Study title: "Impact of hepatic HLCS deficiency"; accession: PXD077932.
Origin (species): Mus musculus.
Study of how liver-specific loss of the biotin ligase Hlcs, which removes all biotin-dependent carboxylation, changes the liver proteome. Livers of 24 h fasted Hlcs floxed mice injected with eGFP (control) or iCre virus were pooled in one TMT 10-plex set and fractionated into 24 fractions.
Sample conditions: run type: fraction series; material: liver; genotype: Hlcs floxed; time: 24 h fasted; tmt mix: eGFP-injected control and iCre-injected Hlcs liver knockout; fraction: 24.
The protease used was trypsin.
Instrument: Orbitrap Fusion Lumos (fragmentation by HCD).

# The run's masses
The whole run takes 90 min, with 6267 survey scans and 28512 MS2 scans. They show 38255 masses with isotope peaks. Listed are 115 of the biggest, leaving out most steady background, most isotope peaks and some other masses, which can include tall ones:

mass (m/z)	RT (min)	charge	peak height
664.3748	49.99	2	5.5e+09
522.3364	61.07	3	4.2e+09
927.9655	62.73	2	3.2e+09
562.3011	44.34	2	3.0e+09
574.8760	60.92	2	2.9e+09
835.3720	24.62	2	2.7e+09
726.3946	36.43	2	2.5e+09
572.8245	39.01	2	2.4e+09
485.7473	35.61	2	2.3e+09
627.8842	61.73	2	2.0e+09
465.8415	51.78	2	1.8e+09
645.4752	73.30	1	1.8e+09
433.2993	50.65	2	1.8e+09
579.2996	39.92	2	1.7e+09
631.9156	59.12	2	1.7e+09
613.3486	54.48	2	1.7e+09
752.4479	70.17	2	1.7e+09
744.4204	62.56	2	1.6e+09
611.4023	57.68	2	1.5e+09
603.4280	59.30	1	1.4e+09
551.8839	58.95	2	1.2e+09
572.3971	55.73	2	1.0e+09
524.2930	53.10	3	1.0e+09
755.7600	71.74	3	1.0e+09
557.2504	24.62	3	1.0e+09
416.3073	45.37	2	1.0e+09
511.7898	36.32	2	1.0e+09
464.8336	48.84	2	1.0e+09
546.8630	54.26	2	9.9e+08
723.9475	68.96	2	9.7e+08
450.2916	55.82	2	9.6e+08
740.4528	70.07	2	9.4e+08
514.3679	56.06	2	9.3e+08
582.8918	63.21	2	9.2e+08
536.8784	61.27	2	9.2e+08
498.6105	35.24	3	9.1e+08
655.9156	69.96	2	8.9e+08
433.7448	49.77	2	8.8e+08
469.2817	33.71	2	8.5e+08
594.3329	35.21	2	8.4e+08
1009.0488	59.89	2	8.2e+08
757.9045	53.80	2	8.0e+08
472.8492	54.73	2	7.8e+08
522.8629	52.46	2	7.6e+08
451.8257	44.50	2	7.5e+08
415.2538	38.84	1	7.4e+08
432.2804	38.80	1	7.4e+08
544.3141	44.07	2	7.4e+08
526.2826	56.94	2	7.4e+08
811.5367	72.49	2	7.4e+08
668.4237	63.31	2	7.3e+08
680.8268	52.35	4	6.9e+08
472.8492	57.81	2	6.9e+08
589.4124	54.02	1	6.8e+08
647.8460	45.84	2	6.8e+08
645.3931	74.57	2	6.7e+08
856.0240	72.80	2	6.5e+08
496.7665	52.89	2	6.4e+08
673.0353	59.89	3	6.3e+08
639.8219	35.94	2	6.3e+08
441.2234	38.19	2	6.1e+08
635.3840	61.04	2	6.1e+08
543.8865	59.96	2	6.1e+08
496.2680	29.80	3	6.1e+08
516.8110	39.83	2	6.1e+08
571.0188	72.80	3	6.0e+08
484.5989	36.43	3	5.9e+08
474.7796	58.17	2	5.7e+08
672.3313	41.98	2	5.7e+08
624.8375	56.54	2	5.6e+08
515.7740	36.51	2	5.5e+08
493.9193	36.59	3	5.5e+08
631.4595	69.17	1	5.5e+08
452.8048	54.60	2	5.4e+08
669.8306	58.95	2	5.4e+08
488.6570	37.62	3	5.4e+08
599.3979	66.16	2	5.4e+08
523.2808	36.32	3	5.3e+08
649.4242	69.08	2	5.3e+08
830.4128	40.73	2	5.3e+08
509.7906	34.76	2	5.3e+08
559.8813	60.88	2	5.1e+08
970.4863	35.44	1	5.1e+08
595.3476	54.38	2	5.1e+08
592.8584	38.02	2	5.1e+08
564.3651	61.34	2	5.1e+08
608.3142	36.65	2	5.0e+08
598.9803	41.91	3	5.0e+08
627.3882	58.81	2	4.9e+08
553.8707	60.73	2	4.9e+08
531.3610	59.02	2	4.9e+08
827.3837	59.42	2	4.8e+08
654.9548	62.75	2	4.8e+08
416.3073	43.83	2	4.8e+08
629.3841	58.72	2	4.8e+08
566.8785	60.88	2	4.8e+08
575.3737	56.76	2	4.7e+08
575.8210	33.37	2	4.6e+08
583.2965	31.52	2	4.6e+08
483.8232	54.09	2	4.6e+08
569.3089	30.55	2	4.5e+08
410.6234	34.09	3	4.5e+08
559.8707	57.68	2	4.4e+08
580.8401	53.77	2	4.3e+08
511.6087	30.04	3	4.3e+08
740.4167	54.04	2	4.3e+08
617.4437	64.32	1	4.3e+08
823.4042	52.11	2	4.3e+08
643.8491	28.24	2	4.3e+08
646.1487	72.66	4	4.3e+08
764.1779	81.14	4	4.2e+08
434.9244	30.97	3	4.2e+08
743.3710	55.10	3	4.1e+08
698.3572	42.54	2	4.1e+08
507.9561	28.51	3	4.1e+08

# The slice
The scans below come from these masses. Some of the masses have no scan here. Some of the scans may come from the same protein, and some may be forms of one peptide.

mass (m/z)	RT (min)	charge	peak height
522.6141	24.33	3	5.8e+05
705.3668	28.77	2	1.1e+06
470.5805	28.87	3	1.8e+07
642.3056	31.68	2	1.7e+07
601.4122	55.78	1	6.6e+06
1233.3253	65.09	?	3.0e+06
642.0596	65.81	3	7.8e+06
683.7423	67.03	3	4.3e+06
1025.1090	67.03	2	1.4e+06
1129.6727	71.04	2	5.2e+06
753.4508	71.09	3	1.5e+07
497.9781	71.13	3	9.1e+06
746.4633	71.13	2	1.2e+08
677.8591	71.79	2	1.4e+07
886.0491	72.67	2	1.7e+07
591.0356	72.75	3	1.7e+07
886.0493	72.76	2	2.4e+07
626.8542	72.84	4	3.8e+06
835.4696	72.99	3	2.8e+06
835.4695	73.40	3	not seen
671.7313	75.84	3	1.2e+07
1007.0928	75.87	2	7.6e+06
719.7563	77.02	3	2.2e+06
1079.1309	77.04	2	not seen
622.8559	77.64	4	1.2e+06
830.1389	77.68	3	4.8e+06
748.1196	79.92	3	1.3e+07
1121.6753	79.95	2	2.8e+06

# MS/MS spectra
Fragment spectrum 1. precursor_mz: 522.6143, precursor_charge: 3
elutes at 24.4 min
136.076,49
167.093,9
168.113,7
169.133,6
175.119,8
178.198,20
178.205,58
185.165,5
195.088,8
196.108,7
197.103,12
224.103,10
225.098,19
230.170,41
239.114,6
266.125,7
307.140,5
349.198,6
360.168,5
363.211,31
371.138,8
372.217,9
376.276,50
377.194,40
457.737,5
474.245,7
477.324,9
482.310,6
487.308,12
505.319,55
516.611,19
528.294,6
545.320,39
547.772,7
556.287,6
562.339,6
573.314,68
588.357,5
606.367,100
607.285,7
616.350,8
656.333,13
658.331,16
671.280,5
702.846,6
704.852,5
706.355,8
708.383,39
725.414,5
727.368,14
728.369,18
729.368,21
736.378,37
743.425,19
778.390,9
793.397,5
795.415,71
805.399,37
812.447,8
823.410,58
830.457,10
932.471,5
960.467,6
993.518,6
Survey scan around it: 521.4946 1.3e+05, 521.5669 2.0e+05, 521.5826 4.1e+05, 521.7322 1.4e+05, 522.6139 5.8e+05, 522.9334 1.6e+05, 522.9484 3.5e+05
Labelled peaks: 376.276: y1+ +K(+229.16), 505.319: y2+ +E, 606.367: y3+ +T, 743.425: y4+ +H, 372.217: y4++, 830.457: y5+ +S, 993.518: y6+ +Y, 377.194: b3+ +RGY, 474.245: b4+ +P, 573.314: b5+ +V, 736.378: b6+ +Y, 823.410: b7+ +S, 960.467: b8+ +H, 487.308: y2-H2O+, 588.357: y3-H2O+, 725.414: y4-H2O+, 363.211: y4-H2O++, 812.447: y5-H2O+, 197.103: b2-NH3+, 360.168: b3-NH3+, 556.287: b5-NH3+, 805.399: b7-H2O+, 349.198: a3+, 545.320: a5+, 708.383: a6+, 795.415: a7+, 932.471: a8+, 516.611: precursor-H2O+++, 225.098: int. SH, 239.114: int. HT, 136.076: Imm-Y, 230.170: whole tag
Assignment: RGYPVYSHTEK(+229.16)
Match confidence: 0.99
Protein: Glycine N-acyltransferase (Glyat, Q91XE0)

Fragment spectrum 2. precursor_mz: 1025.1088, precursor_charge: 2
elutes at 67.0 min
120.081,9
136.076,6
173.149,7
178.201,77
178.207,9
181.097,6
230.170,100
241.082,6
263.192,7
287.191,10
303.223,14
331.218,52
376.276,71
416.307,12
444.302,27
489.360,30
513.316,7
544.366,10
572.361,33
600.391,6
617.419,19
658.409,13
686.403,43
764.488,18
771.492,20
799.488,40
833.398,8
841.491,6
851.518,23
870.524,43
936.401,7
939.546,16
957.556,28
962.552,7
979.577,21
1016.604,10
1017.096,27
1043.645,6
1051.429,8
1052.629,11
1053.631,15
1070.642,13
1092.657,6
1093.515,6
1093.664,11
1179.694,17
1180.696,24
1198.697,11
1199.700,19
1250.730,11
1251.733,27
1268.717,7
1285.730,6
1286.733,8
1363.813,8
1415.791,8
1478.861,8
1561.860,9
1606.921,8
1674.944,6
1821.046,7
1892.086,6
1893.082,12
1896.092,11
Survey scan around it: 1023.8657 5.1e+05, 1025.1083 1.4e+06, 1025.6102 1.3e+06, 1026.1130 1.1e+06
Labelled peaks: 376.276: y1+ +K(+229.16), 489.360: y2+ +I, 617.419: y3+ +Q, 764.488: y4+ +F, 851.518: y5+ +S, 979.577: y6+ +Q, 1092.657: y7+ +I, 1179.694: y8+ +S, 1250.730: y9+ +A, 1363.813: y10+ +L, 331.218: b1+ +(+229.16)-T, 444.302: b2+ +I, 572.361: b3+ +Q, 686.403: b4+ +N, 799.488: b5+ +L, 870.524: b6+ +A, 957.556: b7+ +S, 1070.642: b8+ +I, 1198.697: b9+ +Q, 1285.730: b10+ +S, 600.391: y3-NH3+, 962.552: y6-NH3+, 939.546: b7-H2O+, 1052.629: b8-H2O+, 1180.696: b9-H2O+, 303.223: a1+, 416.307: a2+, 544.366: a3+, 658.409: a4+, 771.492: a5+, 1016.604: precursor-NH3++, 120.081: Imm-F, 230.170: whole tag, 1286.733: b10+ 13C
Assignment: (+229.16)-TIQNLASIQSFQIK(+229.16)
Match confidence: 0.99
Protein: Glycine N-acyltransferase (Glyat, Q91XE0)

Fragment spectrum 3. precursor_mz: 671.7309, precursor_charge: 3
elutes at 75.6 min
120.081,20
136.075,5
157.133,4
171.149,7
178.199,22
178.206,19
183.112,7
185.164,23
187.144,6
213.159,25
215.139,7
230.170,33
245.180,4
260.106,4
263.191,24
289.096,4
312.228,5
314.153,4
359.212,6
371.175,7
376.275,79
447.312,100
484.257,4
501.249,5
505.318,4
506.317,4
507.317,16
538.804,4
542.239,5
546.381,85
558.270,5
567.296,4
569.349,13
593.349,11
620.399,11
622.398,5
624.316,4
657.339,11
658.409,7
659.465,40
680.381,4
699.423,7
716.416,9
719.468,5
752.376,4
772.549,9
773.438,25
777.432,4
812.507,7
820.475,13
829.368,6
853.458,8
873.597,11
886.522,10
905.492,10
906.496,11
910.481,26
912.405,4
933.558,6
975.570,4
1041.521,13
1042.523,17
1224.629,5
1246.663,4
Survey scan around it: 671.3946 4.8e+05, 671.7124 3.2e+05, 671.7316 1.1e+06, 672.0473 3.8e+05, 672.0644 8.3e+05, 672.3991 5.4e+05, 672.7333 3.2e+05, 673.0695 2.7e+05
Labelled peaks: 376.275: y1+ +K(+229.16), 447.312: y2+ +A, 546.381: y3+ +V, 659.465: y4+ +L, 772.549: y5+ +L, 873.597: y6+ +T, 213.159: b2+ +VL, 312.228: b3+ +V, 657.339: b7+, 853.458: b9+ +PV, 910.481: b10+ +G, 1041.521: b11+ +M, 185.164: a2+, 187.144: int. TL-CO, 215.139: int. TL, 260.106: int. VC(+57.02), 289.096: int. C(+57.02)GA, 484.257: int. PVGMV, 230.170: whole tag
Assignment: VLVC(+57.02)GAGPVGMVTLLVAK(+229.16)
Match confidence: 0.99
Protein: Sorbitol dehydrogenase (Sord, Q64442)

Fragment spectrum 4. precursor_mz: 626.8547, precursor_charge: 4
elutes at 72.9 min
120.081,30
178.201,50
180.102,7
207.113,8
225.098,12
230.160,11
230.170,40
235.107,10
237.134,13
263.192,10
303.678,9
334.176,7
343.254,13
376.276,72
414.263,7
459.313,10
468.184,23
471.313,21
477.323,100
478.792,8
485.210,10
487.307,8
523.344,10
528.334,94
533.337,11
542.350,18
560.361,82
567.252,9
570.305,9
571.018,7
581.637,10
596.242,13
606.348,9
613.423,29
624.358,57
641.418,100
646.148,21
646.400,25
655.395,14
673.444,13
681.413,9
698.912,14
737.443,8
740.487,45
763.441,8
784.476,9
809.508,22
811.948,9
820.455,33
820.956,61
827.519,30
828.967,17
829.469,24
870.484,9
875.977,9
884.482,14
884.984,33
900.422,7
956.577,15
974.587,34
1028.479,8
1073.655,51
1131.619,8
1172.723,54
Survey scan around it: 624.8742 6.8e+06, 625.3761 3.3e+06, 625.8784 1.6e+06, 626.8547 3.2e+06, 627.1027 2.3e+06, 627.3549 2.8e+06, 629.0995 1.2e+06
Labelled peaks: 376.276: y1+ +K(+229.16), 477.323: y2+ +T, 624.358: y3+ +M(+15.99), 737.443: y4+ +I, 343.254: b1+ +(+229.16)-L, 471.313: b2+ +Q, 528.334: b3+ +G, 641.418: b4+ +L, 740.487: b5+ +V, 827.519: b6+ +S, 974.587: b7+ +F, 1073.655: b8+ +V, 1172.723: b9+ +V, 655.395: b10++ +H, 698.912: b11++ +S, 820.455: b13++ +QD, 884.482: b14++ +Q, 459.313: y2-H2O+, 230.160: y2-H2O++, 560.361: y3-CH4SO+, 606.348: y3-H2O+, 303.678: y3-H2O++, 673.444: y4-CH4SO+, 1131.619: y8-CH4SO+, 809.508: b6-H2O+, 956.577: b7-H2O+, 811.948: b13-NH3++, 875.977: b14-NH3++, 613.423: a4+, 207.113: int. SF-CO, 225.098: int. HS, 235.107: int. SF, 237.134: int. VH, 334.176: int. VSF, 468.184: int. HSQD, 120.081: Imm-F, 230.170: whole tag, 820.956: b13++ 13C
Assignment: (+229.16)-LQGLVSFVVHSQDQIM(+15.99)TK(+229.16)
Match confidence: 0.99
Protein: Glycine N-acyltransferase (Glyat, Q91XE0)

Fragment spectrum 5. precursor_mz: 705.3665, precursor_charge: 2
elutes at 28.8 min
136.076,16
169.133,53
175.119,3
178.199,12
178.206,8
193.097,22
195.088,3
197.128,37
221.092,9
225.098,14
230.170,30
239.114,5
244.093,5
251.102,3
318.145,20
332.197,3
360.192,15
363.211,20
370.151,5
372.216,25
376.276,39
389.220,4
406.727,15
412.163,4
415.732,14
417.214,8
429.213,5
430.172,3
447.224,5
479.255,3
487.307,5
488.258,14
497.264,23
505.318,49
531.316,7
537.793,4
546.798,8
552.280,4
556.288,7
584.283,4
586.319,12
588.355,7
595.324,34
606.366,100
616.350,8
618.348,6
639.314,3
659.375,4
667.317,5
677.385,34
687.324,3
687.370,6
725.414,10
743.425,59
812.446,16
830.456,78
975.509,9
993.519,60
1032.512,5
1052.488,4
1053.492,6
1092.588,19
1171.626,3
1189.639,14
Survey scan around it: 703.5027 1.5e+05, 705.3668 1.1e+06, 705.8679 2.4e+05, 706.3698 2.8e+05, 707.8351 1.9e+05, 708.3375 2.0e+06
Relative to scan 1, this peptide measures about 156.10 Da lighter. Shared peaks include that scan's y1+, y2+, y3+, y4+, y5+ and y6+. Shifted by that mass: that scan's b3+ to 221.092 (b2+ here), b4+ to 318.145 (b3+ here), b5+ to 417.214 (b4+ here).
Labelled peaks: 376.276: y1+ +K(+229.16), 505.318: y2+ +E, 606.366: y3+ +T, 743.425: y4+ +H, 830.456: y5+ +S, 415.732: y5++, 993.519: y6+ +Y, 497.264: y6++, 1092.588: y7+ +V, 546.798: y7++, 1189.639: y8+ +P, 595.324: y8++, 221.092: b2+ +GY, 318.145: b3+ +P, 417.214: b4+ +V, 487.307: y2-H2O+, 588.355: y3-H2O+, 725.414: y4-H2O+, 812.446: y5-H2O+, 406.727: y5-H2O++, 975.509: y6-H2O+, 488.258: y6-H2O++, 537.793: y7-H2O++, 1171.626: y8-H2O+, 586.319: y8-H2O++, 193.097: a2+, 389.220: a4+, 169.133: int. PV-CO, 197.128: int. PV, 225.098: int. SH, 239.114: int. HT, 251.102: int. YS, 360.192: int. YPV, 447.224: int. PVYS, 584.283: int. PVYSH, 136.076: Imm-Y, 230.170: whole tag
Assignment: GYPVYSHTEK(+229.16)
Match confidence: 0.99
Protein: Glycine N-acyltransferase (Glyat, Q91XE0)

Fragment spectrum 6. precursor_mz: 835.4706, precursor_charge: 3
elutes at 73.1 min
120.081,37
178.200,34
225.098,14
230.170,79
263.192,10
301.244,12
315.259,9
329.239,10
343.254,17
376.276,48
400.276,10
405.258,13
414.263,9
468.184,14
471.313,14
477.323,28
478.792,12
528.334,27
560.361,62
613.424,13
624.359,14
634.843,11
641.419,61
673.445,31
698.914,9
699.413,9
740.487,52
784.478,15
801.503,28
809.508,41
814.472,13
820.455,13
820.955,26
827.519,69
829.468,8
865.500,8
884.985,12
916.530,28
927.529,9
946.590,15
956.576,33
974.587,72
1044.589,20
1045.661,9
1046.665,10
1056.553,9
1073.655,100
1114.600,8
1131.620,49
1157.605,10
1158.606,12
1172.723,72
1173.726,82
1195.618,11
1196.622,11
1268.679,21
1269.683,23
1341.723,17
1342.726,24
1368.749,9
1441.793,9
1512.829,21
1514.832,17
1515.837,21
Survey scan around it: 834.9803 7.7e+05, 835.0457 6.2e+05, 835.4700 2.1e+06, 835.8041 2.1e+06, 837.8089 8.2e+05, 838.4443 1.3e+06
The same neutral mass as scan 4, in a different charge state and at about the same time. The peaks in common include scan 4's b7+, b8+, b9+, b11++, b13++, y1+, y2+ and y3+.
Labelled peaks: 376.276: y1+ +K(+229.16), 477.323: y2+ +T, 624.359: y3+ +M(+15.99), 865.500: y5+ +QI, 1195.618: y8+ +SQD, 343.254: b1+ +(+229.16)-L, 471.313: b2+ +Q, 528.334: b3+ +G, 641.419: b4+ +L, 740.487: b5+ +V, 827.519: b6+ +S, 974.587: b7+ +F, 1073.655: b8+ +V, 1172.723: b9+ +V, 698.914: b11++ +HS, 820.455: b13++ +QD, 560.361: y3-CH4SO+, 673.445: y4-CH4SO+, 801.503: y5-CH4SO+, 916.530: y6-CH4SO+, 1044.589: y7-CH4SO+, 1131.620: y8-CH4SO+, 1268.679: y9-CH4SO+, 809.508: b6-H2O+, 956.576: b7-H2O+, 1056.553: b17-NH3++, 315.259: a1+, 613.424: a4+, 946.590: a7+, 1045.661: a8+, 829.468: precursor-H2O+++, 225.098: int. HS, 468.184: int. HSQD, 120.081: Imm-F, 230.170: whole tag, 699.413: b11++ 13C, 1046.665: a8+ 13C, 1173.726: b9+ 13C, 1196.622: y8+ 13C, 1269.683: y9-CH4SO+ 13C
Assignment: (+229.16)-LQGLVSFVVHSQDQIM(+15.99)TK(+229.16)
Match confidence: 0.99
Protein: Glycine N-acyltransferase (Glyat, Q91XE0)

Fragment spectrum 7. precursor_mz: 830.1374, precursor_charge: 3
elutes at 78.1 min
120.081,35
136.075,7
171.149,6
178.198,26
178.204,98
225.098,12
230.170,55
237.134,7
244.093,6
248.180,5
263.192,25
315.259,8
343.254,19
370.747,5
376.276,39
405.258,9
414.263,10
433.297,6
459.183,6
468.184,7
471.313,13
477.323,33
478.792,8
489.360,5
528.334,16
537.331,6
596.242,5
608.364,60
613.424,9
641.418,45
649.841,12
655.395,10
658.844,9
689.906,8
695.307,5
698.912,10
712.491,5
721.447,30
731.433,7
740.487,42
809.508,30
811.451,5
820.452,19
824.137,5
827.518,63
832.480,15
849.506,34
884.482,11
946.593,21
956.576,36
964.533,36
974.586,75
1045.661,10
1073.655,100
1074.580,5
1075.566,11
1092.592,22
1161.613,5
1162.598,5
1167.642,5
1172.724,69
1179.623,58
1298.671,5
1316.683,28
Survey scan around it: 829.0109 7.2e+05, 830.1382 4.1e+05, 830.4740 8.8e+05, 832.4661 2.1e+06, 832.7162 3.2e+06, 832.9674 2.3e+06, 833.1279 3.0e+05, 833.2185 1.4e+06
Relative to scan 4, the neutral mass is about 16.00 Da lighter. The peaks in common include that scan's b8+, b9+, b10++, b11++, b13++, b14++, y1+ and y2+. Moved by the same mass: scan 4's y3+ to 608.364, y4+ to 721.447.
Labelled peaks: 376.276: y1+ +K(+229.16), 477.323: y2+ +T, 608.364: y3+ +M, 721.447: y4+ +I, 849.506: y5+ +Q, 964.533: y6+ +D, 1092.592: y7+ +Q, 1179.623: y8+ +S, 1316.683: y9+ +H, 658.844: y9++, 343.254: b1+ +(+229.16)-L, 471.313: b2+ +Q, 528.334: b3+ +G, 641.418: b4+ +L, 740.487: b5+ +V, 827.518: b6+ +S, 974.586: b7+ +F, 1073.655: b8+ +V, 1172.724: b9+ +V, 655.395: b10++ +H, 698.912: b11++ +S, 820.452: b13++ +QD, 884.482: b14++ +Q, 832.480: y5-NH3+, 1074.580: y7-H2O+, 1075.566: y7-NH3+, 1161.613: y8-H2O+, 1162.598: y8-NH3+, 1298.671: y9-H2O+, 649.841: y9-H2O++, 809.508: b6-H2O+, 956.576: b7-H2O+, 689.906: b11-H2O++, 811.451: b13-H2O++, 315.259: a1+, 613.424: a4+, 712.491: a5+, 946.593: a7+, 1045.661: a8+, 824.137: precursor-H2O+++, 225.098: int. HS, 237.134: int. VH, 244.093: int. QD, 459.183: int. SQDQ, 468.184: int. HSQD, 120.081: Imm-F, 230.170: whole tag
Assignment: (+229.16)-LQGLVSFVVHSQDQIMTK(+229.16)
Match confidence: 0.99
Protein: Glycine N-acyltransferase (Glyat, Q91XE0)

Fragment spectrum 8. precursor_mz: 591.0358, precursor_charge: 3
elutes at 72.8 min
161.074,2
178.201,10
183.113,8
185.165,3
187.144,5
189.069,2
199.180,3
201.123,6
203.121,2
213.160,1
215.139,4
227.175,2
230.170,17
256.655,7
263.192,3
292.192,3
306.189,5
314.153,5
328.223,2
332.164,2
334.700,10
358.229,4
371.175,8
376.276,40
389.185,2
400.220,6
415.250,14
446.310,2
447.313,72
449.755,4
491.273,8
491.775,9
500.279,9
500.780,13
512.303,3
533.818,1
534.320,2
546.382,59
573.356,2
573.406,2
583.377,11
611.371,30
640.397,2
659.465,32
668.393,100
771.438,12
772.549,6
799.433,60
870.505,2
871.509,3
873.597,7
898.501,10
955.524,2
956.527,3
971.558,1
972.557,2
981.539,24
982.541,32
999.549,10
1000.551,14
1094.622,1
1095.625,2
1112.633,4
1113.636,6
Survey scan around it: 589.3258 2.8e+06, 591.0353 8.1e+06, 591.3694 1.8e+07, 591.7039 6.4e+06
Compared with scan 3, the neutral mass is about 242.09 Da lighter. The peaks in common include scan 3's y1+, y2+, y3+, y4+, y5+ and y6+. Shifted by that mass: scan 3's b7+ to 415.250 (b3+ here), b9+ to 611.371 (b5+ here), b10+ to 668.393 (b6+ here), b11+ to 799.433 (b7+ here).
Labelled peaks: 376.276: y1+ +K(+229.16), 447.313: y2+ +A, 546.382: y3+ +V, 659.465: y4+ +L, 772.549: y5+ +L, 873.597: y6+ +T, 358.229: b2+ +(+229.16)-GA, 415.250: b3+ +G, 512.303: b4+ +P, 611.371: b5+ +V, 668.393: b6+ +G, 799.433: b7+ +M, 898.501: b8+ +V, 999.549: b9+ +T, 1112.633: b10+ +L, 981.539: b9-H2O+, 1094.622: b10-H2O+, 583.377: a5+, 640.397: a6+, 771.438: a7+, 870.505: a8+, 971.558: a9+, 161.074: int. GM-CO, 183.113: int. VT-H2O, 185.165: int. LV-CO, 187.144: int. TL-CO, 189.069: int. GM, 199.180: int. LL-CO, 201.123: int. VT, 213.160: int. LV, 215.139: int. TL, 227.175: int. LL, 314.153: int. MVT-H2O, 328.223: int. TLL, 332.164: int. MVT, 389.185: int. GMVT, 230.170: whole tag, 871.509: a8+ 13C
Assignment: (+229.16)-GAGPVGMVTLLVAK(+229.16)
Match confidence: 0.99
Protein: Sorbitol dehydrogenase (Sord, Q64442)

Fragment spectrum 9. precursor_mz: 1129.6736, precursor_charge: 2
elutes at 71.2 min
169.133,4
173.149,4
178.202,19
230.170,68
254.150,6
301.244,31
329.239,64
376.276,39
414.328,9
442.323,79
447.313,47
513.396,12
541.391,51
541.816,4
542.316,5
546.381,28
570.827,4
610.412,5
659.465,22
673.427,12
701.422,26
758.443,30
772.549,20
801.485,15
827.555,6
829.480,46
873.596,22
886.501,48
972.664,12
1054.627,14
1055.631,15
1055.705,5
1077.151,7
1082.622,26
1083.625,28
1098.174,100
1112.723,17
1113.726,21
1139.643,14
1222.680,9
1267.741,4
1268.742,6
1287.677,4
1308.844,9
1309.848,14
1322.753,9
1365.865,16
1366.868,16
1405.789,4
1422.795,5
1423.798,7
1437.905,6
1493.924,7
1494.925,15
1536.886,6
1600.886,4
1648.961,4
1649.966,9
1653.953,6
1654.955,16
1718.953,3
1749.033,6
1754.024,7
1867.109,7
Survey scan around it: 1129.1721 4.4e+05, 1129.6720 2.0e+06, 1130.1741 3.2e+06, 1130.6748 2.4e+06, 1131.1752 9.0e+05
Relative to scan 3, this peptide measures about 245.16 Da heavier. The peaks in common include that scan's y1+, y2+, y3+, y4+, y5+ and y6+.
Labelled peaks: 376.276: y1+ +K(+229.16), 447.313: y2+ +A, 546.381: y3+ +V, 659.465: y4+ +L, 772.549: y5+ +L, 873.596: y6+ +T, 972.664: y7+ +V, 329.239: b1+ +(+229.16)-V, 442.323: b2+ +L, 541.391: b3+ +V, 701.422: b4+ +C(+57.02), 758.443: b5+ +G, 829.480: b6+ +A, 886.501: b7+ +G, 1082.622: b9+ +PV, 1139.643: b10+ +G, 1055.705: y8-CH4SO+, 1112.723: y9-CH4SO+, 1308.844: y11-CH4SO+, 1365.865: y12-CH4SO+, 1493.924: y14-CH4SO+, 1653.953: y15-CH4SO+, 1222.680: b11-CH4SO+, 1422.795: b13-CH4SO+, 1648.961: b15-CH4SO+, 301.244: a1+, 414.328: a2+, 513.396: a3+, 673.427: a4+, 801.485: a6+, 1054.627: a9+, 254.150: int. GPV, 230.170: whole tag, 1055.631: a9+ 13C, 1083.625: b9+ 13C, 1113.726: y9-CH4SO+ 13C, 1366.868: y12-CH4SO+ 13C, 1423.798: b13-CH4SO+ 13C
Assignment: (+229.16)-VLVC(+57.02)GAGPVGM(+15.99)VTLLVAK(+229.16)
Match confidence: 0.99
Protein: Sorbitol dehydrogenase (Sord, Q64442)

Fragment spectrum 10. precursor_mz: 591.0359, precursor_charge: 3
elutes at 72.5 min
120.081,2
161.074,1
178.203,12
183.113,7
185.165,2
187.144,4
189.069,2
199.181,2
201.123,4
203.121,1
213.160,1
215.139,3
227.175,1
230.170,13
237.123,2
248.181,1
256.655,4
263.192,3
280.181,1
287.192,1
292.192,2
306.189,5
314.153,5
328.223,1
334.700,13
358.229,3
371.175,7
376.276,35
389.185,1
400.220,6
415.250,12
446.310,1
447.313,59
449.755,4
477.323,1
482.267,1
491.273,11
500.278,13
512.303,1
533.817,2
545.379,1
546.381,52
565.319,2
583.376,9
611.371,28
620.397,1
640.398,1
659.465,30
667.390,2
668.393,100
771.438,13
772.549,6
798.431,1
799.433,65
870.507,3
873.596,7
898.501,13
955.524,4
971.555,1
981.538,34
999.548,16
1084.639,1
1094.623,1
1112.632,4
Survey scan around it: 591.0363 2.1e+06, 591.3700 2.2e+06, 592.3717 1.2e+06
Same precursor as scan 8 and at about the same time. The peaks in common include that scan's b9+, b10+, y1+, y2+, y3+, y4+, y5+ and y6+.
Labelled peaks: 376.276: y1+ +K(+229.16), 447.313: y2+ +A, 546.381: y3+ +V, 659.465: y4+ +L, 772.549: y5+ +L, 873.596: y6+ +T, 287.192: b1+ +(+229.16)-G, 358.229: b2+ +A, 415.250: b3+ +G, 512.303: b4+ +P, 611.371: b5+ +V, 668.393: b6+ +G, 799.433: b7+ +M, 898.501: b8+ +V, 999.548: b9+ +T, 1112.632: b10+ +L, 981.538: b9-H2O+, 1094.623: b10-H2O+, 583.376: a5+, 640.398: a6+, 771.438: a7+, 870.507: a8+, 971.555: a9+, 1084.639: a10+, 161.074: int. GM-CO, 183.113: int. VT-H2O, 185.165: int. LV-CO, 187.144: int. TL-CO, 189.069: int. GM, 199.181: int. LL-CO, 201.123: int. VT, 213.160: int. LV, 215.139: int. TL, 227.175: int. LL, 328.223: int. TLL, 389.185: int. GMVT, 230.170: whole tag
Assignment: (+229.16)-GAGPVGMVTLLVAK(+229.16)
Match confidence: 0.99
Protein: Sorbitol dehydrogenase (Sord, Q64442)

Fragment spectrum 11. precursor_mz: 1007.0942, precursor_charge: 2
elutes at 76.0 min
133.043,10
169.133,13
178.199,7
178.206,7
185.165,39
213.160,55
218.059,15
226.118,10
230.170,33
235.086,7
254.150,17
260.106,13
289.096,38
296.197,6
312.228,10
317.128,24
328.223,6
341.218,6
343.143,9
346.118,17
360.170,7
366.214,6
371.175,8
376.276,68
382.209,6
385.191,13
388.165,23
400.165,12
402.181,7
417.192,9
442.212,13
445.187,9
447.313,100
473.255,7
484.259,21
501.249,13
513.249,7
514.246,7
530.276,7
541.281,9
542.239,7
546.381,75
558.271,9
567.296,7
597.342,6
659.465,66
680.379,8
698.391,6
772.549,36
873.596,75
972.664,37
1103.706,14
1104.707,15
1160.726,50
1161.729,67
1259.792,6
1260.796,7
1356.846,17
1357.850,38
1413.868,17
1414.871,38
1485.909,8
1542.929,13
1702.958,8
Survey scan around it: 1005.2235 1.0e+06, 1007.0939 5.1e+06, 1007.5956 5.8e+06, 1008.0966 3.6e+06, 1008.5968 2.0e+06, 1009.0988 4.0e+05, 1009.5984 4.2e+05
The same neutral mass as scan 3, in a different charge state and at about the same time. Recurring here: that scan's b2+, b3+, y1+, y2+, y3+, y4+, y5+ and y6+.
Labelled peaks: 376.276: y1+ +K(+229.16), 447.313: y2+ +A, 546.381: y3+ +V, 659.465: y4+ +L, 772.549: y5+ +L, 873.596: y6+ +T, 972.664: y7+ +V, 1103.706: y8+ +M, 1160.726: y9+ +G, 1259.792: y10+ +V, 1356.846: y11+ +P, 1413.868: y12+ +G, 213.160: b2+ +VL, 312.228: b3+ +V, 185.165: a2+, 218.059: int. C(+57.02)G, 226.118: int. AGP, 254.150: int. GPV, 260.106: int. VC(+57.02), 289.096: int. C(+57.02)GA, 317.128: int. VC(+57.02)G, 328.223: int. TLL, 346.118: int. C(+57.02)GAG, 385.191: int. PVGM, 388.165: int. VC(+57.02)GA, 484.259: int. PVGMV, 133.043: Imm-C(cam), 230.170: whole tag, 1104.707: y8+ 13C, 1161.729: y9+ 13C, 1260.796: y10+ 13C
Assignment: VLVC(+57.02)GAGPVGMVTLLVAK(+229.16)
Match confidence: 0.99
Protein: Sorbitol dehydrogenase (Sord, Q64442)

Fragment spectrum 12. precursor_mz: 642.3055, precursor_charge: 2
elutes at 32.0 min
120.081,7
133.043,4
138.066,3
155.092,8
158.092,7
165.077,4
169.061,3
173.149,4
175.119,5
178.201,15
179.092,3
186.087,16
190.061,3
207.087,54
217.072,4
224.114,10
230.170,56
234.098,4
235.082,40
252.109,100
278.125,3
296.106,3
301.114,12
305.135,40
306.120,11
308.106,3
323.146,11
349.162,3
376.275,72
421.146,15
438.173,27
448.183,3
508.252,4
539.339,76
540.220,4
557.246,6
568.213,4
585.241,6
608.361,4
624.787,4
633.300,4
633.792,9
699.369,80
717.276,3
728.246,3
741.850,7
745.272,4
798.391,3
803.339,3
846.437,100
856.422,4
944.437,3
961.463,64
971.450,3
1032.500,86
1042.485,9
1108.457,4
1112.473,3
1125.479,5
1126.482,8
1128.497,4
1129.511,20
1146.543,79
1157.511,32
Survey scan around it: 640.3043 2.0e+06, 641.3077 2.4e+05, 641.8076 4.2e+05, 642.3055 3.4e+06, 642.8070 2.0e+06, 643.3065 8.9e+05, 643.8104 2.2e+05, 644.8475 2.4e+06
Labelled peaks: 376.275: y1+ +K(+229.16), 539.339: y2+ +Y, 699.369: y3+ +C(+57.02), 846.437: y4+ +F, 961.463: y5+ +D, 1032.500: y6+ +A, 1146.543: y7+ +N, 252.109: b2+ +HN, 323.146: b3+ +A, 438.173: b4+ +D, 585.241: b5+ +F, 745.272: b6+ +C(+57.02), 944.437: y5-NH3+, 1129.511: y7-NH3+, 234.098: b2-H2O+, 235.082: b2-NH3+, 305.135: b3-H2O+, 306.120: b3-NH3+, 421.146: b4-NH3+, 568.213: b5-NH3+, 728.246: b6-NH3+, 224.114: a2+, 557.246: a5+, 717.276: a6+, 633.300: precursor-H2O++, 633.792: precursor-NH3++, 158.092: int. NA-CO, 186.087: int. NA, 301.114: int. NAD, 308.106: int. FC(+57.02), 448.183: int. NADF, 120.081: Imm-F, 133.043: Imm-C(cam), 230.170: whole tag
Assignment: HNADFC(+57.02)YK(+229.16)
Match confidence: 0.99
Protein: Sorbitol dehydrogenase (Sord, Q64442)

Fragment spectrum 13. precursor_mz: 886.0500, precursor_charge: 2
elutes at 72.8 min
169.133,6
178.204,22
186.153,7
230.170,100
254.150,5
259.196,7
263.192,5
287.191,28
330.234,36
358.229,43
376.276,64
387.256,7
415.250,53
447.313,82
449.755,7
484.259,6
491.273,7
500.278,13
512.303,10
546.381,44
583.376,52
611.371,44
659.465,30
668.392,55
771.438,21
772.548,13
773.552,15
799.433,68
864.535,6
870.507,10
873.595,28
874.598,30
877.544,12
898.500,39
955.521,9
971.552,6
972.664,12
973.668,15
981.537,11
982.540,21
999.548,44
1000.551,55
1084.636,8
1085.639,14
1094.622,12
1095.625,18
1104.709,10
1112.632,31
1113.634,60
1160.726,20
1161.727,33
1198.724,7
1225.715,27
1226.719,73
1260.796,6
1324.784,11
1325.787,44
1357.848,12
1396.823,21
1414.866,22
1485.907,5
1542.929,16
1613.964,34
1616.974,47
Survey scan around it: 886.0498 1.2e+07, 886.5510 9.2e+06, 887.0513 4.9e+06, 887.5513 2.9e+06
The same neutral mass as scan 8, in a different charge state and at about the same time. The peaks in common include scan 8's b9+, b10+, y1+, y2+, y3+, y4+, y5+ and y6+.
Labelled peaks: 376.276: y1+ +K(+229.16), 447.313: y2+ +A, 546.381: y3+ +V, 659.465: y4+ +L, 772.548: y5+ +L, 873.595: y6+ +T, 972.664: y7+ +V, 1160.726: y9+ +GM, 287.191: b1+ +(+229.16)-G, 358.229: b2+ +A, 415.250: b3+ +G, 512.303: b4+ +P, 611.371: b5+ +V, 668.392: b6+ +G, 799.433: b7+ +M, 898.500: b8+ +V, 999.548: b9+ +T, 1112.632: b10+ +L, 1225.715: b11+ +L, 1324.784: b12+ +V, 981.537: b9-H2O+, 1094.622: b10-H2O+, 259.196: a1+, 330.234: a2+, 387.256: a3+, 583.376: a5+, 771.438: a7+, 870.507: a8+, 971.552: a9+, 1084.636: a10+, 254.150: int. GPV, 484.259: int. PVGMV, 230.170: whole tag, 874.598: y6+ 13C, 973.668: y7+ 13C, 1000.551: b9+ 13C
Assignment: (+229.16)-GAGPVGMVTLLVAK(+229.16)
Match confidence: 0.99
Protein: Sorbitol dehydrogenase (Sord, Q64442)

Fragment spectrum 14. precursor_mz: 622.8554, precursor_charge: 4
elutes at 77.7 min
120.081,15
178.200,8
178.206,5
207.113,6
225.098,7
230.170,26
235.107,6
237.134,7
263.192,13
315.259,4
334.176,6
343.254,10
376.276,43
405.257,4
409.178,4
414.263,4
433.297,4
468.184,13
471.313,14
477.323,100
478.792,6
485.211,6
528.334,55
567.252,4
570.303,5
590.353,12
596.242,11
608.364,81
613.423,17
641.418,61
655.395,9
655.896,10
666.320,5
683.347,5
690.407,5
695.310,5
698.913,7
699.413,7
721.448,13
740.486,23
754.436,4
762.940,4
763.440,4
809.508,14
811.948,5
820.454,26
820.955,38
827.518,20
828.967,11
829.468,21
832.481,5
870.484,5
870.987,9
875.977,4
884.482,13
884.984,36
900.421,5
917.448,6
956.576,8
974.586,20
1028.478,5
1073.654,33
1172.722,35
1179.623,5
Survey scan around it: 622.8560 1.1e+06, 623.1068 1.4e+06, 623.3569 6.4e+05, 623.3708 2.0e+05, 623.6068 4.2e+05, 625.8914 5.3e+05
The same neutral mass as scan 7, at another charge and at about the same time. Shared peaks include that scan's b11++, b13++, b14++, y1+, y2+, y3+, y4+ and y8+.
Labelled peaks: 376.276: y1+ +K(+229.16), 477.323: y2+ +T, 608.364: y3+ +M, 721.448: y4+ +I, 1179.623: y8+, 343.254: b1+ +(+229.16)-L, 471.313: b2+ +Q, 528.334: b3+ +G, 641.418: b4+ +L, 740.486: b5+ +V, 827.518: b6+ +S, 974.586: b7+ +F, 1073.654: b8+ +V, 1172.722: b9+ +V, 655.395: b10++ +H, 698.913: b11++ +S, 762.940: b12++ +Q, 820.454: b13++ +D, 884.482: b14++ +Q, 590.353: y3-H2O+, 832.481: y5-NH3+, 809.508: b6-H2O+, 956.576: b7-H2O+, 875.977: b14-NH3++, 315.259: a1+, 613.423: a4+, 207.113: int. SF-CO, 225.098: int. HS, 235.107: int. SF, 237.134: int. VH, 334.176: int. VSF, 468.184: int. HSQD, 120.081: Imm-F, 230.170: whole tag, 655.896: b10++ 13C, 699.413: b11++ 13C, 763.440: b12++ 13C, 820.955: b13++ 13C
Assignment: (+229.16)-LQGLVSFVVHSQDQIMTK(+229.16)
Match confidence: 0.99
Protein: Glycine N-acyltransferase (Glyat, Q91XE0)

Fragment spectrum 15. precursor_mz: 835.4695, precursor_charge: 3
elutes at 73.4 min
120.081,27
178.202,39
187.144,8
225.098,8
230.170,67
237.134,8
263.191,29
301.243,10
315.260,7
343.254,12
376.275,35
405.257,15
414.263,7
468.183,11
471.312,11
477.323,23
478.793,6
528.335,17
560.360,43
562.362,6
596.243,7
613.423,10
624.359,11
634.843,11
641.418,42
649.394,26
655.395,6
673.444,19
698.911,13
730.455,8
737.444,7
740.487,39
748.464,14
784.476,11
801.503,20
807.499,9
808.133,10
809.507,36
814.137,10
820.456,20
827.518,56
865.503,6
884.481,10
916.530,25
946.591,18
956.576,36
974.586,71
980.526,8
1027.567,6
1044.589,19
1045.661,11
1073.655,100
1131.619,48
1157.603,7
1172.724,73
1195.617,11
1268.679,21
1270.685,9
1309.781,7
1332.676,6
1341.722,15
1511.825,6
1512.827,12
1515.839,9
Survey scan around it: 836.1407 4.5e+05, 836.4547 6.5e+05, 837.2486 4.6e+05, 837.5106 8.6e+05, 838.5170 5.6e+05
Same neutral mass as scan 4, in a different charge state and at about the same time. Recurring here: scan 4's b10++, b11++, b13++, b14++, y1+, y2+, y3+ and y4+.
Labelled peaks: 376.275: y1+ +K(+229.16), 477.323: y2+ +T, 624.359: y3+ +M(+15.99), 737.444: y4+ +I, 865.503: y5+ +Q, 980.526: y6+ +D, 1195.617: y8+ +SQ, 1332.676: y9+ +H, 343.254: b1+ +(+229.16)-L, 471.312: b2+ +Q, 528.335: b3+ +G, 641.418: b4+ +L, 740.487: b5+ +V, 827.518: b6+ +S, 974.586: b7+ +F, 1073.655: b8+ +V, 1172.724: b9+ +V, 1309.781: b10+ +H, 655.395: b10++, 698.911: b11++ +S, 820.456: b13++ +QD, 884.481: b14++ +Q, 560.360: y3-CH4SO+, 673.444: y4-CH4SO+, 801.503: y5-CH4SO+, 916.530: y6-CH4SO+, 1044.589: y7-CH4SO+, 1131.619: y8-CH4SO+, 1268.679: y9-CH4SO+, 809.507: b6-H2O+, 956.576: b7-H2O+, 315.260: a1+, 613.423: a4+, 946.591: a7+, 1045.661: a8+, 814.137: precursor-CH4SO+++, 225.098: int. HS, 237.134: int. VH, 468.183: int. HSQD, 120.081: Imm-F, 230.170: whole tag
Assignment: (+229.16)-LQGLVSFVVHSQDQIM(+15.99)TK(+229.16)
Match confidence: 0.99
Protein: Glycine N-acyltransferase (Glyat, Q91XE0)

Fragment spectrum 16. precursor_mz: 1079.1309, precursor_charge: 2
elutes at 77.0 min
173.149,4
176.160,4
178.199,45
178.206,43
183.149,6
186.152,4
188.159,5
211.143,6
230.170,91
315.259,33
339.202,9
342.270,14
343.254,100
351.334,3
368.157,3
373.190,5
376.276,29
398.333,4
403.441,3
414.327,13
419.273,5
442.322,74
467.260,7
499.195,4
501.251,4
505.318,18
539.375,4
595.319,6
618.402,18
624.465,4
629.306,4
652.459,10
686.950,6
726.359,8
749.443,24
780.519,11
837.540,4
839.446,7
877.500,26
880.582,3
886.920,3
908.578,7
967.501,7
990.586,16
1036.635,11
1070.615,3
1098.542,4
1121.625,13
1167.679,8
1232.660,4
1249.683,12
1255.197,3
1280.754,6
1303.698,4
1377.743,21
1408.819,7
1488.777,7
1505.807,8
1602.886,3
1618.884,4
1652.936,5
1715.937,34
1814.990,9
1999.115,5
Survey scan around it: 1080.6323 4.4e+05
Labelled peaks: 376.276: y1+ +K(+229.16), 505.318: y2+ +E, 618.402: y3+ +L, 749.443: y4+ +M, 877.500: y5+ +Q, 990.586: y6+ +L, 1121.625: y7+ +M, 1249.683: y8+ +Q, 1377.743: y10+ +GA, 1505.807: y11+ +Q, 1618.884: y12+ +L, 1715.937: y13+ +P, 343.254: b1+ +(+229.16)-I, 442.322: b2+ +V, 539.375: b3+ +P, 652.459: b4+ +L, 780.519: b5+ +Q, 837.540: b6+ +G, 908.578: b7+ +A, 1036.635: b8+ +Q, 1167.679: b9+ +M, 1280.754: b10+ +L, 1408.819: b11+ +Q, 1652.936: b13+ +ML, 1232.660: y8-NH3+, 1303.698: y9-NH3+, 1488.777: y11-NH3+, 315.259: a1+, 414.327: a2+, 624.465: a4+, 880.582: a7+, 1070.615: precursor-NH3++, 183.149: int. PL-CO, 211.143: int. PL, 339.202: int. PLQ, 373.190: int. QML, 467.260: int. PLQGA, 501.251: int. QMLQ, 595.319: int. PLQGAQ, 230.170: whole tag
Assignment: (+229.16)-IVPLQGAQMLQMLEK(+229.16)
Match confidence: 0.99
Protein: Glycine N-acyltransferase (Glyat, Q91XE0)

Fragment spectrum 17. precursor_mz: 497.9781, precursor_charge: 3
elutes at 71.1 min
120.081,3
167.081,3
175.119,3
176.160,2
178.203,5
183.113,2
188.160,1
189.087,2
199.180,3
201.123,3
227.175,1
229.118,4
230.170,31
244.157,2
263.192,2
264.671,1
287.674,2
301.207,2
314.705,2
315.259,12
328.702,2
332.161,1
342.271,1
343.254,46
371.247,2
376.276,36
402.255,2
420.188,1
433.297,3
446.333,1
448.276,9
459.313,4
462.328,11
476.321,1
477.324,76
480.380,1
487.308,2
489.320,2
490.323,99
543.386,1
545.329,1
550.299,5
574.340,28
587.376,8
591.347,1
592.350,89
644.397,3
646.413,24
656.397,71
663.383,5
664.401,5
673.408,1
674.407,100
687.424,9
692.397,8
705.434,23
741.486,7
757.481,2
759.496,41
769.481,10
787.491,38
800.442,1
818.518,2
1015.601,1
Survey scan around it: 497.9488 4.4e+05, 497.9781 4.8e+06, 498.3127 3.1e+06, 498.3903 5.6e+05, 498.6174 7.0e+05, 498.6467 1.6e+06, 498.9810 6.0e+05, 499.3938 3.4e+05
Labelled peaks: 376.276: y1+ +K(+229.16), 477.324: y2+ +T, 592.350: y3+ +D, 705.434: y4+ +L, 818.518: y5+ +L, 343.254: b1+ +(+229.16)-L, 490.323: b2+ +F, 587.376: b3+ +P, 674.407: b4+ +S, 787.491: b5+ +L, 1015.601: b7+ +LD, 459.313: y2-H2O+, 574.340: y3-H2O+, 287.674: y3-H2O++, 687.424: y4-H2O+, 656.397: b4-H2O+, 769.481: b5-H2O+, 315.259: a1+, 462.328: a2+, 646.413: a4+, 759.496: a5+, 183.113: int. SL-H2O, 199.180: int. LL-CO, 201.123: int. SL, 227.175: int. LL, 229.118: int. LD, 332.161: int. FPS, 120.081: Imm-F, 230.170: whole tag
Assignment: (+229.16)-LFPSLLDTK(+229.16)
Match confidence: 0.99
Protein: Glycine N-acyltransferase (Glyat, Q91XE0)

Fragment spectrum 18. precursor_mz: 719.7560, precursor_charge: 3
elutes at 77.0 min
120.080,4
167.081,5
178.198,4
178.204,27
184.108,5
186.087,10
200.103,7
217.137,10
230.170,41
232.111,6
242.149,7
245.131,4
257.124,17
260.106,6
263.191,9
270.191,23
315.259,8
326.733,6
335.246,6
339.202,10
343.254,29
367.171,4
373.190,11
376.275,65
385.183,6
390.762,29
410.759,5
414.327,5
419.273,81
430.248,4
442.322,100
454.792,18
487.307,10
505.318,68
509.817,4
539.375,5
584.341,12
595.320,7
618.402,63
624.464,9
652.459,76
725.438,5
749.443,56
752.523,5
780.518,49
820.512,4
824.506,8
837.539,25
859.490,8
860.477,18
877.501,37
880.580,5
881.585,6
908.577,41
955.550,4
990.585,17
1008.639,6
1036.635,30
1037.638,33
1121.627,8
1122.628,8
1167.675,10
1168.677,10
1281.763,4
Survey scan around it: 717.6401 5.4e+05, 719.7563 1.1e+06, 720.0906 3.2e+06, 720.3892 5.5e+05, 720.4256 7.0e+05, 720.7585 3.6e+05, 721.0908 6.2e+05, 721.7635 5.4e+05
Same neutral mass as scan 16, in a different charge state and at about the same time. Shared peaks include scan 16's b9+, y1+, y2+, y3+, y4+, y5+, y6+ and y7+.
Labelled peaks: 376.275: y1+ +K(+229.16), 505.318: y2+ +E, 618.402: y3+ +L, 749.443: y4+ +M, 877.501: y5+ +Q, 990.585: y6+ +L, 1121.627: y7+ +M, 343.254: b1+ +(+229.16)-I, 442.322: b2+ +V, 539.375: b3+ +P, 652.459: b4+ +L, 780.518: b5+ +Q, 837.539: b6+ +G, 908.577: b7+ +A, 1036.635: b8+ +Q, 1167.675: b9+ +M, 487.307: y2-H2O+, 859.490: y5-H2O+, 860.477: y5-NH3+, 430.248: y5-H2O++, 820.512: b6-NH3+, 315.259: a1+, 414.327: a2+, 624.464: a4+, 752.523: a5+, 880.580: a7+, 1008.639: a8+, 186.087: int. QG, 200.103: int. AQ, 217.137: int. ML-CO, 232.111: int. QM-CO, 242.149: int. LQ, 245.131: int. ML, 257.124: int. QGA, 260.106: int. QM, 339.202: int. PLQ, 373.190: int. QML, 385.183: int. QGAQ, 595.320: int. PLQGAQ, 230.170: whole tag, 1037.638: b8+ 13C, 1122.628: y7+ 13C, 1168.677: b9+ 13C
Assignment: (+229.16)-IVPLQGAQMLQMLEK(+229.16)
Match confidence: 0.99
Protein: Glycine N-acyltransferase (Glyat, Q91XE0)

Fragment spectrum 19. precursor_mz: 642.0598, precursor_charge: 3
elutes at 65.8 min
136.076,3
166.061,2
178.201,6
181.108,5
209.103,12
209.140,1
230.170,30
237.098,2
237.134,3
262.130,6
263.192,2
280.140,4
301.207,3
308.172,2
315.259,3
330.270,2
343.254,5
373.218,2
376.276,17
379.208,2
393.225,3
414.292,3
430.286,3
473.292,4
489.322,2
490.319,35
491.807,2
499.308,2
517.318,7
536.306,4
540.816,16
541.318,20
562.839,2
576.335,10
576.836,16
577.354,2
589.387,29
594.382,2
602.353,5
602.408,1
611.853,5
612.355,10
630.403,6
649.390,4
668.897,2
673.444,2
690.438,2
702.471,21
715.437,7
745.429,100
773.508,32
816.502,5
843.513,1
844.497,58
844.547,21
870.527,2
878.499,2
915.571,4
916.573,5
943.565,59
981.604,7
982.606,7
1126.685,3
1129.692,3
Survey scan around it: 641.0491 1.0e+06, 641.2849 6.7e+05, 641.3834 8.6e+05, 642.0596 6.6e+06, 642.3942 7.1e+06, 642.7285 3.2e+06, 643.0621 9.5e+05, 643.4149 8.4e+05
Labelled peaks: 376.276: y1+ +K(+229.16), 490.319: y2+ +N, 589.387: y3+ +V, 702.471: y4+ +L, 773.508: y5+ +A, 844.547: y6+ +A, 981.604: y7+ +H, 343.254: b1+ +(+229.16)-L, 430.286: b2+ +S, 517.318: b3+ +S, 630.403: b4+ +L, 745.429: b5+ +D, 844.497: b6+ +V, 943.565: b7+ +V, 540.816: b8++ +H, 576.335: b9++ +A, 611.853: b10++ +A, 473.292: y2-NH3+, 499.308: b3-H2O+, 315.259: a1+, 489.322: a3+, 602.408: a4+, 816.502: a6+, 915.571: a7+, 181.108: int. HA-CO, 209.103: int. HA, 209.140: int. VH-CO, 237.134: int. VH, 280.140: int. HAA, 308.172: int. VHA, 379.208: int. VHAA, 393.225: int. HAAL, 230.170: whole tag, 541.318: b8++ 13C, 982.606: y7+ 13C
Assignment: (+229.16)-LSSLDVVHAALVNK(+229.16)
Match confidence: 0.99
Protein: Glycine N-acyltransferase (Glyat, Q91XE0)
Probably mixed in: (+229.16)-ALMGLYNGQVLC(+57.02)K(+229.16), 3+, precursor 642.36. Ions: 414.292: b2+, 536.306: y2+, 602.353: b4+, 649.390: y3+, 715.437: b5+, 878.499: b6+

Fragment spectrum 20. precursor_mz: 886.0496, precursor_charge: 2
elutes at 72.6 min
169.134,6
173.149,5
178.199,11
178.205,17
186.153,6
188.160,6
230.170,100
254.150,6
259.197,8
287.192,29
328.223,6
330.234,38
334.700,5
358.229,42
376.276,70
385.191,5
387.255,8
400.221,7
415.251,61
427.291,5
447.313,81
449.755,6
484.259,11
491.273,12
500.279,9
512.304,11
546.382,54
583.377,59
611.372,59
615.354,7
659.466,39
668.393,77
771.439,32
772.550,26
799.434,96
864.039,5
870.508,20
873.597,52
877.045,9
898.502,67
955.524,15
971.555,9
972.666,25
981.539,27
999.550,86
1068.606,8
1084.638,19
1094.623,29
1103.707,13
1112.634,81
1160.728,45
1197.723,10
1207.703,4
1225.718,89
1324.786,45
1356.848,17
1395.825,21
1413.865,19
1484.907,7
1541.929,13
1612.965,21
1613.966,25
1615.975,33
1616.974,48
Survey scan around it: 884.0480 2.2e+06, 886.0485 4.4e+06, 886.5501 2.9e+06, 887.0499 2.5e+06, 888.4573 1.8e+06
The same precursor as scan 13 and at about the same time. The peaks in common include that scan's y1+, y2+, y3+, y4+, y5+, y6+, y7+ and y9+.
Labelled peaks: 376.276: y1+ +K(+229.16), 447.313: y2+ +A, 546.382: y3+ +V, 659.466: y4+ +L, 772.550: y5+ +L, 873.597: y6+ +T, 972.666: y7+ +V, 1103.707: y8+ +M, 1160.728: y9+ +G, 1356.848: y11+ +PV, 1413.865: y12+ +G, 1484.907: y13+ +A, 287.192: b1+ +(+229.16)-G, 358.229: b2+ +A, 415.251: b3+ +G, 512.304: b4+ +P, 611.372: b5+ +V, 668.393: b6+ +G, 799.434: b7+ +M, 898.502: b8+ +V, 999.550: b9+ +T, 1112.634: b10+ +L, 1225.718: b11+ +L, 1324.786: b12+ +V, 1395.825: b13+ +A, 981.539: b9-H2O+, 1094.623: b10-H2O+, 1207.703: b11-H2O+, 259.197: a1+, 330.234: a2+, 387.255: a3+, 583.377: a5+, 771.439: a7+, 870.508: a8+, 971.555: a9+, 1084.638: a10+, 1197.723: a11+, 877.045: precursor-H2O++, 254.150: int. GPV, 328.223: int. TLL, 385.191: int. PVGM, 427.291: int. VTLL, 484.259: int. PVGMV, 230.170: whole tag
Assignment: (+229.16)-GAGPVGMVTLLVAK(+229.16)
Match confidence: 0.99
Protein: Sorbitol dehydrogenase (Sord, Q64442)

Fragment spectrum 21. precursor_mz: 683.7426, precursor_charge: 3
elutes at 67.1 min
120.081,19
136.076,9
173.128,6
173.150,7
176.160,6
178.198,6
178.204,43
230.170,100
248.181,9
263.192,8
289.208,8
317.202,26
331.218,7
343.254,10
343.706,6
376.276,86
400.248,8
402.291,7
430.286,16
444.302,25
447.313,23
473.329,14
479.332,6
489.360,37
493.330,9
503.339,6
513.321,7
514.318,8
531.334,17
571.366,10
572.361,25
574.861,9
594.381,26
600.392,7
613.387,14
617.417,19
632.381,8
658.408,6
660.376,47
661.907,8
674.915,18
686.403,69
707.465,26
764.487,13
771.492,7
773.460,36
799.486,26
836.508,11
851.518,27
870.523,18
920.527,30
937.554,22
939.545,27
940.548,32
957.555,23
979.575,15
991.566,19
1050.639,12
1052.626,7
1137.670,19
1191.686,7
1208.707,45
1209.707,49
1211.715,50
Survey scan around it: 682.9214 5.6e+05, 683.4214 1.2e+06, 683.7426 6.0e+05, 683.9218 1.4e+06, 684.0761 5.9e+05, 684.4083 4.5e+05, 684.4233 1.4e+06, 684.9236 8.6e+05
Same neutral mass as scan 2, in a different charge state and at about the same time. Recurring here: that scan's b6+, b7+, y1+, y2+, y3+, y4+, y5+ and y6+.
Labelled peaks: 376.276: y1+ +K(+229.16), 489.360: y2+ +I, 617.417: y3+ +Q, 764.487: y4+ +F, 851.518: y5+ +S, 979.575: y6+ +Q, 331.218: b1+ +(+229.16)-T, 444.302: b2+ +I, 572.361: b3+ +Q, 686.403: b4+ +N, 799.486: b5+ +L, 870.523: b6+ +A, 957.555: b7+ +S, 600.392: y3-NH3+, 939.545: b7-H2O+, 1052.626: b8-H2O+, 658.408: a4+, 771.492: a5+, 120.081: Imm-F, 230.170: whole tag, 940.548: b7-H2O+ 13C
Assignment: (+229.16)-TIQNLASIQSFQIK(+229.16)
Match confidence: 0.99
Protein: Glycine N-acyltransferase (Glyat, Q91XE0)

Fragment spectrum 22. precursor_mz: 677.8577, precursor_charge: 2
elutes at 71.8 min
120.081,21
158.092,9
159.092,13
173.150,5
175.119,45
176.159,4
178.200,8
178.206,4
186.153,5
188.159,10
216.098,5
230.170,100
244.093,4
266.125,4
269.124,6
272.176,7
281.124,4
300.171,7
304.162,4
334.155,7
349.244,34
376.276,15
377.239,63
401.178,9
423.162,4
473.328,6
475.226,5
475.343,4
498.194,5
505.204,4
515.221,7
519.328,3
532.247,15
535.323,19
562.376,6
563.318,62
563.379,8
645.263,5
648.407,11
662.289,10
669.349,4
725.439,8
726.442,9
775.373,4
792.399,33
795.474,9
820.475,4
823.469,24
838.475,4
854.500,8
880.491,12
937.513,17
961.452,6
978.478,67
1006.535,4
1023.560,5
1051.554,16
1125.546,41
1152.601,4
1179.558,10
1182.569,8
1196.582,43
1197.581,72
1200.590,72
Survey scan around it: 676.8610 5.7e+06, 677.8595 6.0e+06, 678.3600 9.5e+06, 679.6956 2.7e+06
Labelled peaks: 175.119: y1+ +R, 304.162: y2+ +E, 475.226: y4+ +GN, 532.247: y5+ +G, 792.399: y7+ +LF, 978.478: y8+ +W, 377.239: b1+ +(+229.16)-F, 563.318: b2+ +W, 823.469: b4+ +LF, 880.491: b5+ +G, 937.513: b6+ +G, 1051.554: b7+ +N, 158.092: y1-NH3+, 401.178: y3-NH3+, 515.221: y5-NH3+, 662.289: y6-NH3+, 775.373: y7-NH3+, 961.452: y8-NH3+, 349.244: a1+, 535.323: a2+, 648.407: a3+, 795.474: a4+, 1023.560: a7+, 669.349: precursor-NH3++, 216.098: int. NE-CO, 244.093: int. NE, 272.176: int. WL-CO, 300.171: int. WL, 120.081: Imm-F, 159.092: Imm-W, 230.170: whole tag
Assignment: (+229.16)-FWLFGGNER
Match confidence: 0.99
Protein: Glycine N-acyltransferase (Glyat, Q91XE0)

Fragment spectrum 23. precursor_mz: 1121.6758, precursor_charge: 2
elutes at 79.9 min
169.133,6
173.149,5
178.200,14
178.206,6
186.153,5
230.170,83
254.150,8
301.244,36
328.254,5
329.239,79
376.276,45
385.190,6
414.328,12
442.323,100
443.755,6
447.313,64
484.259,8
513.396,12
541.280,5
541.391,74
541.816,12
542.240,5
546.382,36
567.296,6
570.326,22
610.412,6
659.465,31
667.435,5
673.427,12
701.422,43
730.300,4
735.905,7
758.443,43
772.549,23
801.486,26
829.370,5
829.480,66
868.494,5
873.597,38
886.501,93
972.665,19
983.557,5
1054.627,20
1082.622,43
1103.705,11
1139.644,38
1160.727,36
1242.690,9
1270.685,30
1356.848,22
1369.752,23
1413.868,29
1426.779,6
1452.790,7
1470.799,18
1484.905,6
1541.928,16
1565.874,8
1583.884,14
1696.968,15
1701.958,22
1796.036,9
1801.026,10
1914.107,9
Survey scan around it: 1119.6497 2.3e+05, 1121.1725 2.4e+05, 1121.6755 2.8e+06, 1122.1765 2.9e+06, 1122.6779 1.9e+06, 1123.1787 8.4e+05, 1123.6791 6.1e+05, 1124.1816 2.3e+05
Against scan 11, the neutral mass is about 229.16 Da heavier. The peaks in common include that scan's y4+, y5+, y6+, y7+, y8+, y9+, y11+ and y12+. Moved by the same mass: scan 11's b2+ to 442.323, b3+ to 541.391.
Labelled peaks: 376.276: y1+ +K(+229.16), 447.313: y2+ +A, 546.382: y3+ +V, 659.465: y4+ +L, 772.549: y5+ +L, 873.597: y6+ +T, 972.665: y7+ +V, 1103.705: y8+ +M, 1160.727: y9+ +G, 1356.848: y11+ +PV, 1413.868: y12+ +G, 1484.905: y13+ +A, 1541.928: y14+ +G, 1701.958: y15+ +C(+57.02), 1801.026: y16+ +V, 1914.107: y17+ +L, 329.239: b1+ +(+229.16)-V, 442.323: b2+ +L, 541.391: b3+ +V, 701.422: b4+ +C(+57.02), 758.443: b5+ +G, 829.480: b6+ +A, 886.501: b7+ +G, 983.557: b8+ +P, 1082.622: b9+ +V, 1139.644: b10+ +G, 1270.685: b11+ +M, 1369.752: b12+ +V, 1470.799: b13+ +T, 1583.884: b14+ +L, 1696.968: b15+ +L, 1796.036: b16+ +V, 868.494: b7-H2O+, 1452.790: b13-H2O+, 1565.874: b14-H2O+, 301.244: a1+, 414.328: a2+, 513.396: a3+, 673.427: a4+, 801.486: a6+, 1054.627: a9+, 1242.690: a11+, 254.150: int. GPV, 385.190: int. PVGM, 484.259: int. PVGMV, 230.170: whole tag
Assignment: (+229.16)-VLVC(+57.02)GAGPVGMVTLLVAK(+229.16)
Match confidence: 0.99
Protein: Sorbitol dehydrogenase (Sord, Q64442)

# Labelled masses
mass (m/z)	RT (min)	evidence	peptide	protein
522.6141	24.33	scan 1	RGYPVYSHTEK(+229.16)	Glyat
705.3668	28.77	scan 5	GYPVYSHTEK(+229.16)	Glyat
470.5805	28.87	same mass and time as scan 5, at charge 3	GYPVYSHTEK(+229.16)	Glyat
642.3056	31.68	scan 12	HNADFC(+57.02)YK(+229.16)	Sord
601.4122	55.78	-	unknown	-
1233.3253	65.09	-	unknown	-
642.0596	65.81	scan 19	(+229.16)-LSSLDVVHAALVNK(+229.16)	Glyat
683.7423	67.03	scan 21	(+229.16)-TIQNLASIQSFQIK(+229.16)	Glyat
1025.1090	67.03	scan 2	(+229.16)-TIQNLASIQSFQIK(+229.16)	Glyat
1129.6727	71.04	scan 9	(+229.16)-VLVC(+57.02)GAGPVGM(+15.99)VTLLVAK(+229.16)	Sord
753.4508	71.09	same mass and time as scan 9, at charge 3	(+229.16)-VLVC(+57.02)GAGPVGM(+15.99)VTLLVAK(+229.16)	Sord
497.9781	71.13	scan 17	(+229.16)-LFPSLLDTK(+229.16)	Glyat
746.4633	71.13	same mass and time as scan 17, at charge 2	(+229.16)-LFPSLLDTK(+229.16)	Glyat
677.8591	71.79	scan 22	(+229.16)-FWLFGGNER	Glyat
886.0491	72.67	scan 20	(+229.16)-GAGPVGMVTLLVAK(+229.16)	Sord
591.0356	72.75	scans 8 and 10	(+229.16)-GAGPVGMVTLLVAK(+229.16)	Sord
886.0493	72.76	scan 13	(+229.16)-GAGPVGMVTLLVAK(+229.16)	Sord
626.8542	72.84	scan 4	(+229.16)-LQGLVSFVVHSQDQIM(+15.99)TK(+229.16)	Glyat
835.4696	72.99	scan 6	(+229.16)-LQGLVSFVVHSQDQIM(+15.99)TK(+229.16)	Glyat
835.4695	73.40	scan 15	(+229.16)-LQGLVSFVVHSQDQIM(+15.99)TK(+229.16)	Glyat
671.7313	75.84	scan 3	VLVC(+57.02)GAGPVGMVTLLVAK(+229.16)	Sord
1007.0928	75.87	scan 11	VLVC(+57.02)GAGPVGMVTLLVAK(+229.16)	Sord
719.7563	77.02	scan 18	(+229.16)-IVPLQGAQMLQMLEK(+229.16)	Glyat
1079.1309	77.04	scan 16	(+229.16)-IVPLQGAQMLQMLEK(+229.16)	Glyat
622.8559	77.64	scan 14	(+229.16)-LQGLVSFVVHSQDQIMTK(+229.16)	Glyat
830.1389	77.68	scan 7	(+229.16)-LQGLVSFVVHSQDQIMTK(+229.16)	Glyat
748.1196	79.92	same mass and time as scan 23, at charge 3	(+229.16)-VLVC(+57.02)GAGPVGMVTLLVAK(+229.16)	Sord
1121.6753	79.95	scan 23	(+229.16)-VLVC(+57.02)GAGPVGMVTLLVAK(+229.16)	Sord

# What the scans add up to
- Scans 1, 2, 4, 5, 6, 7, 14, 15, 16, 17, 18, 19, 21 and 22: 8 peptides of Glycine N-acyltransferase (Glyat, Q91XE0). These scans cover residues 2-16, 114-127, 143-151, 170-192 and 239-267 of its 296 residues.
- Scans 3, 8, 9, 10, 11, 12, 13, 20 and 23: 3 peptides of Sorbitol dehydrogenase (Sord, Q64442). These scans cover residues 135-142 and 176-193 of its 357 residues.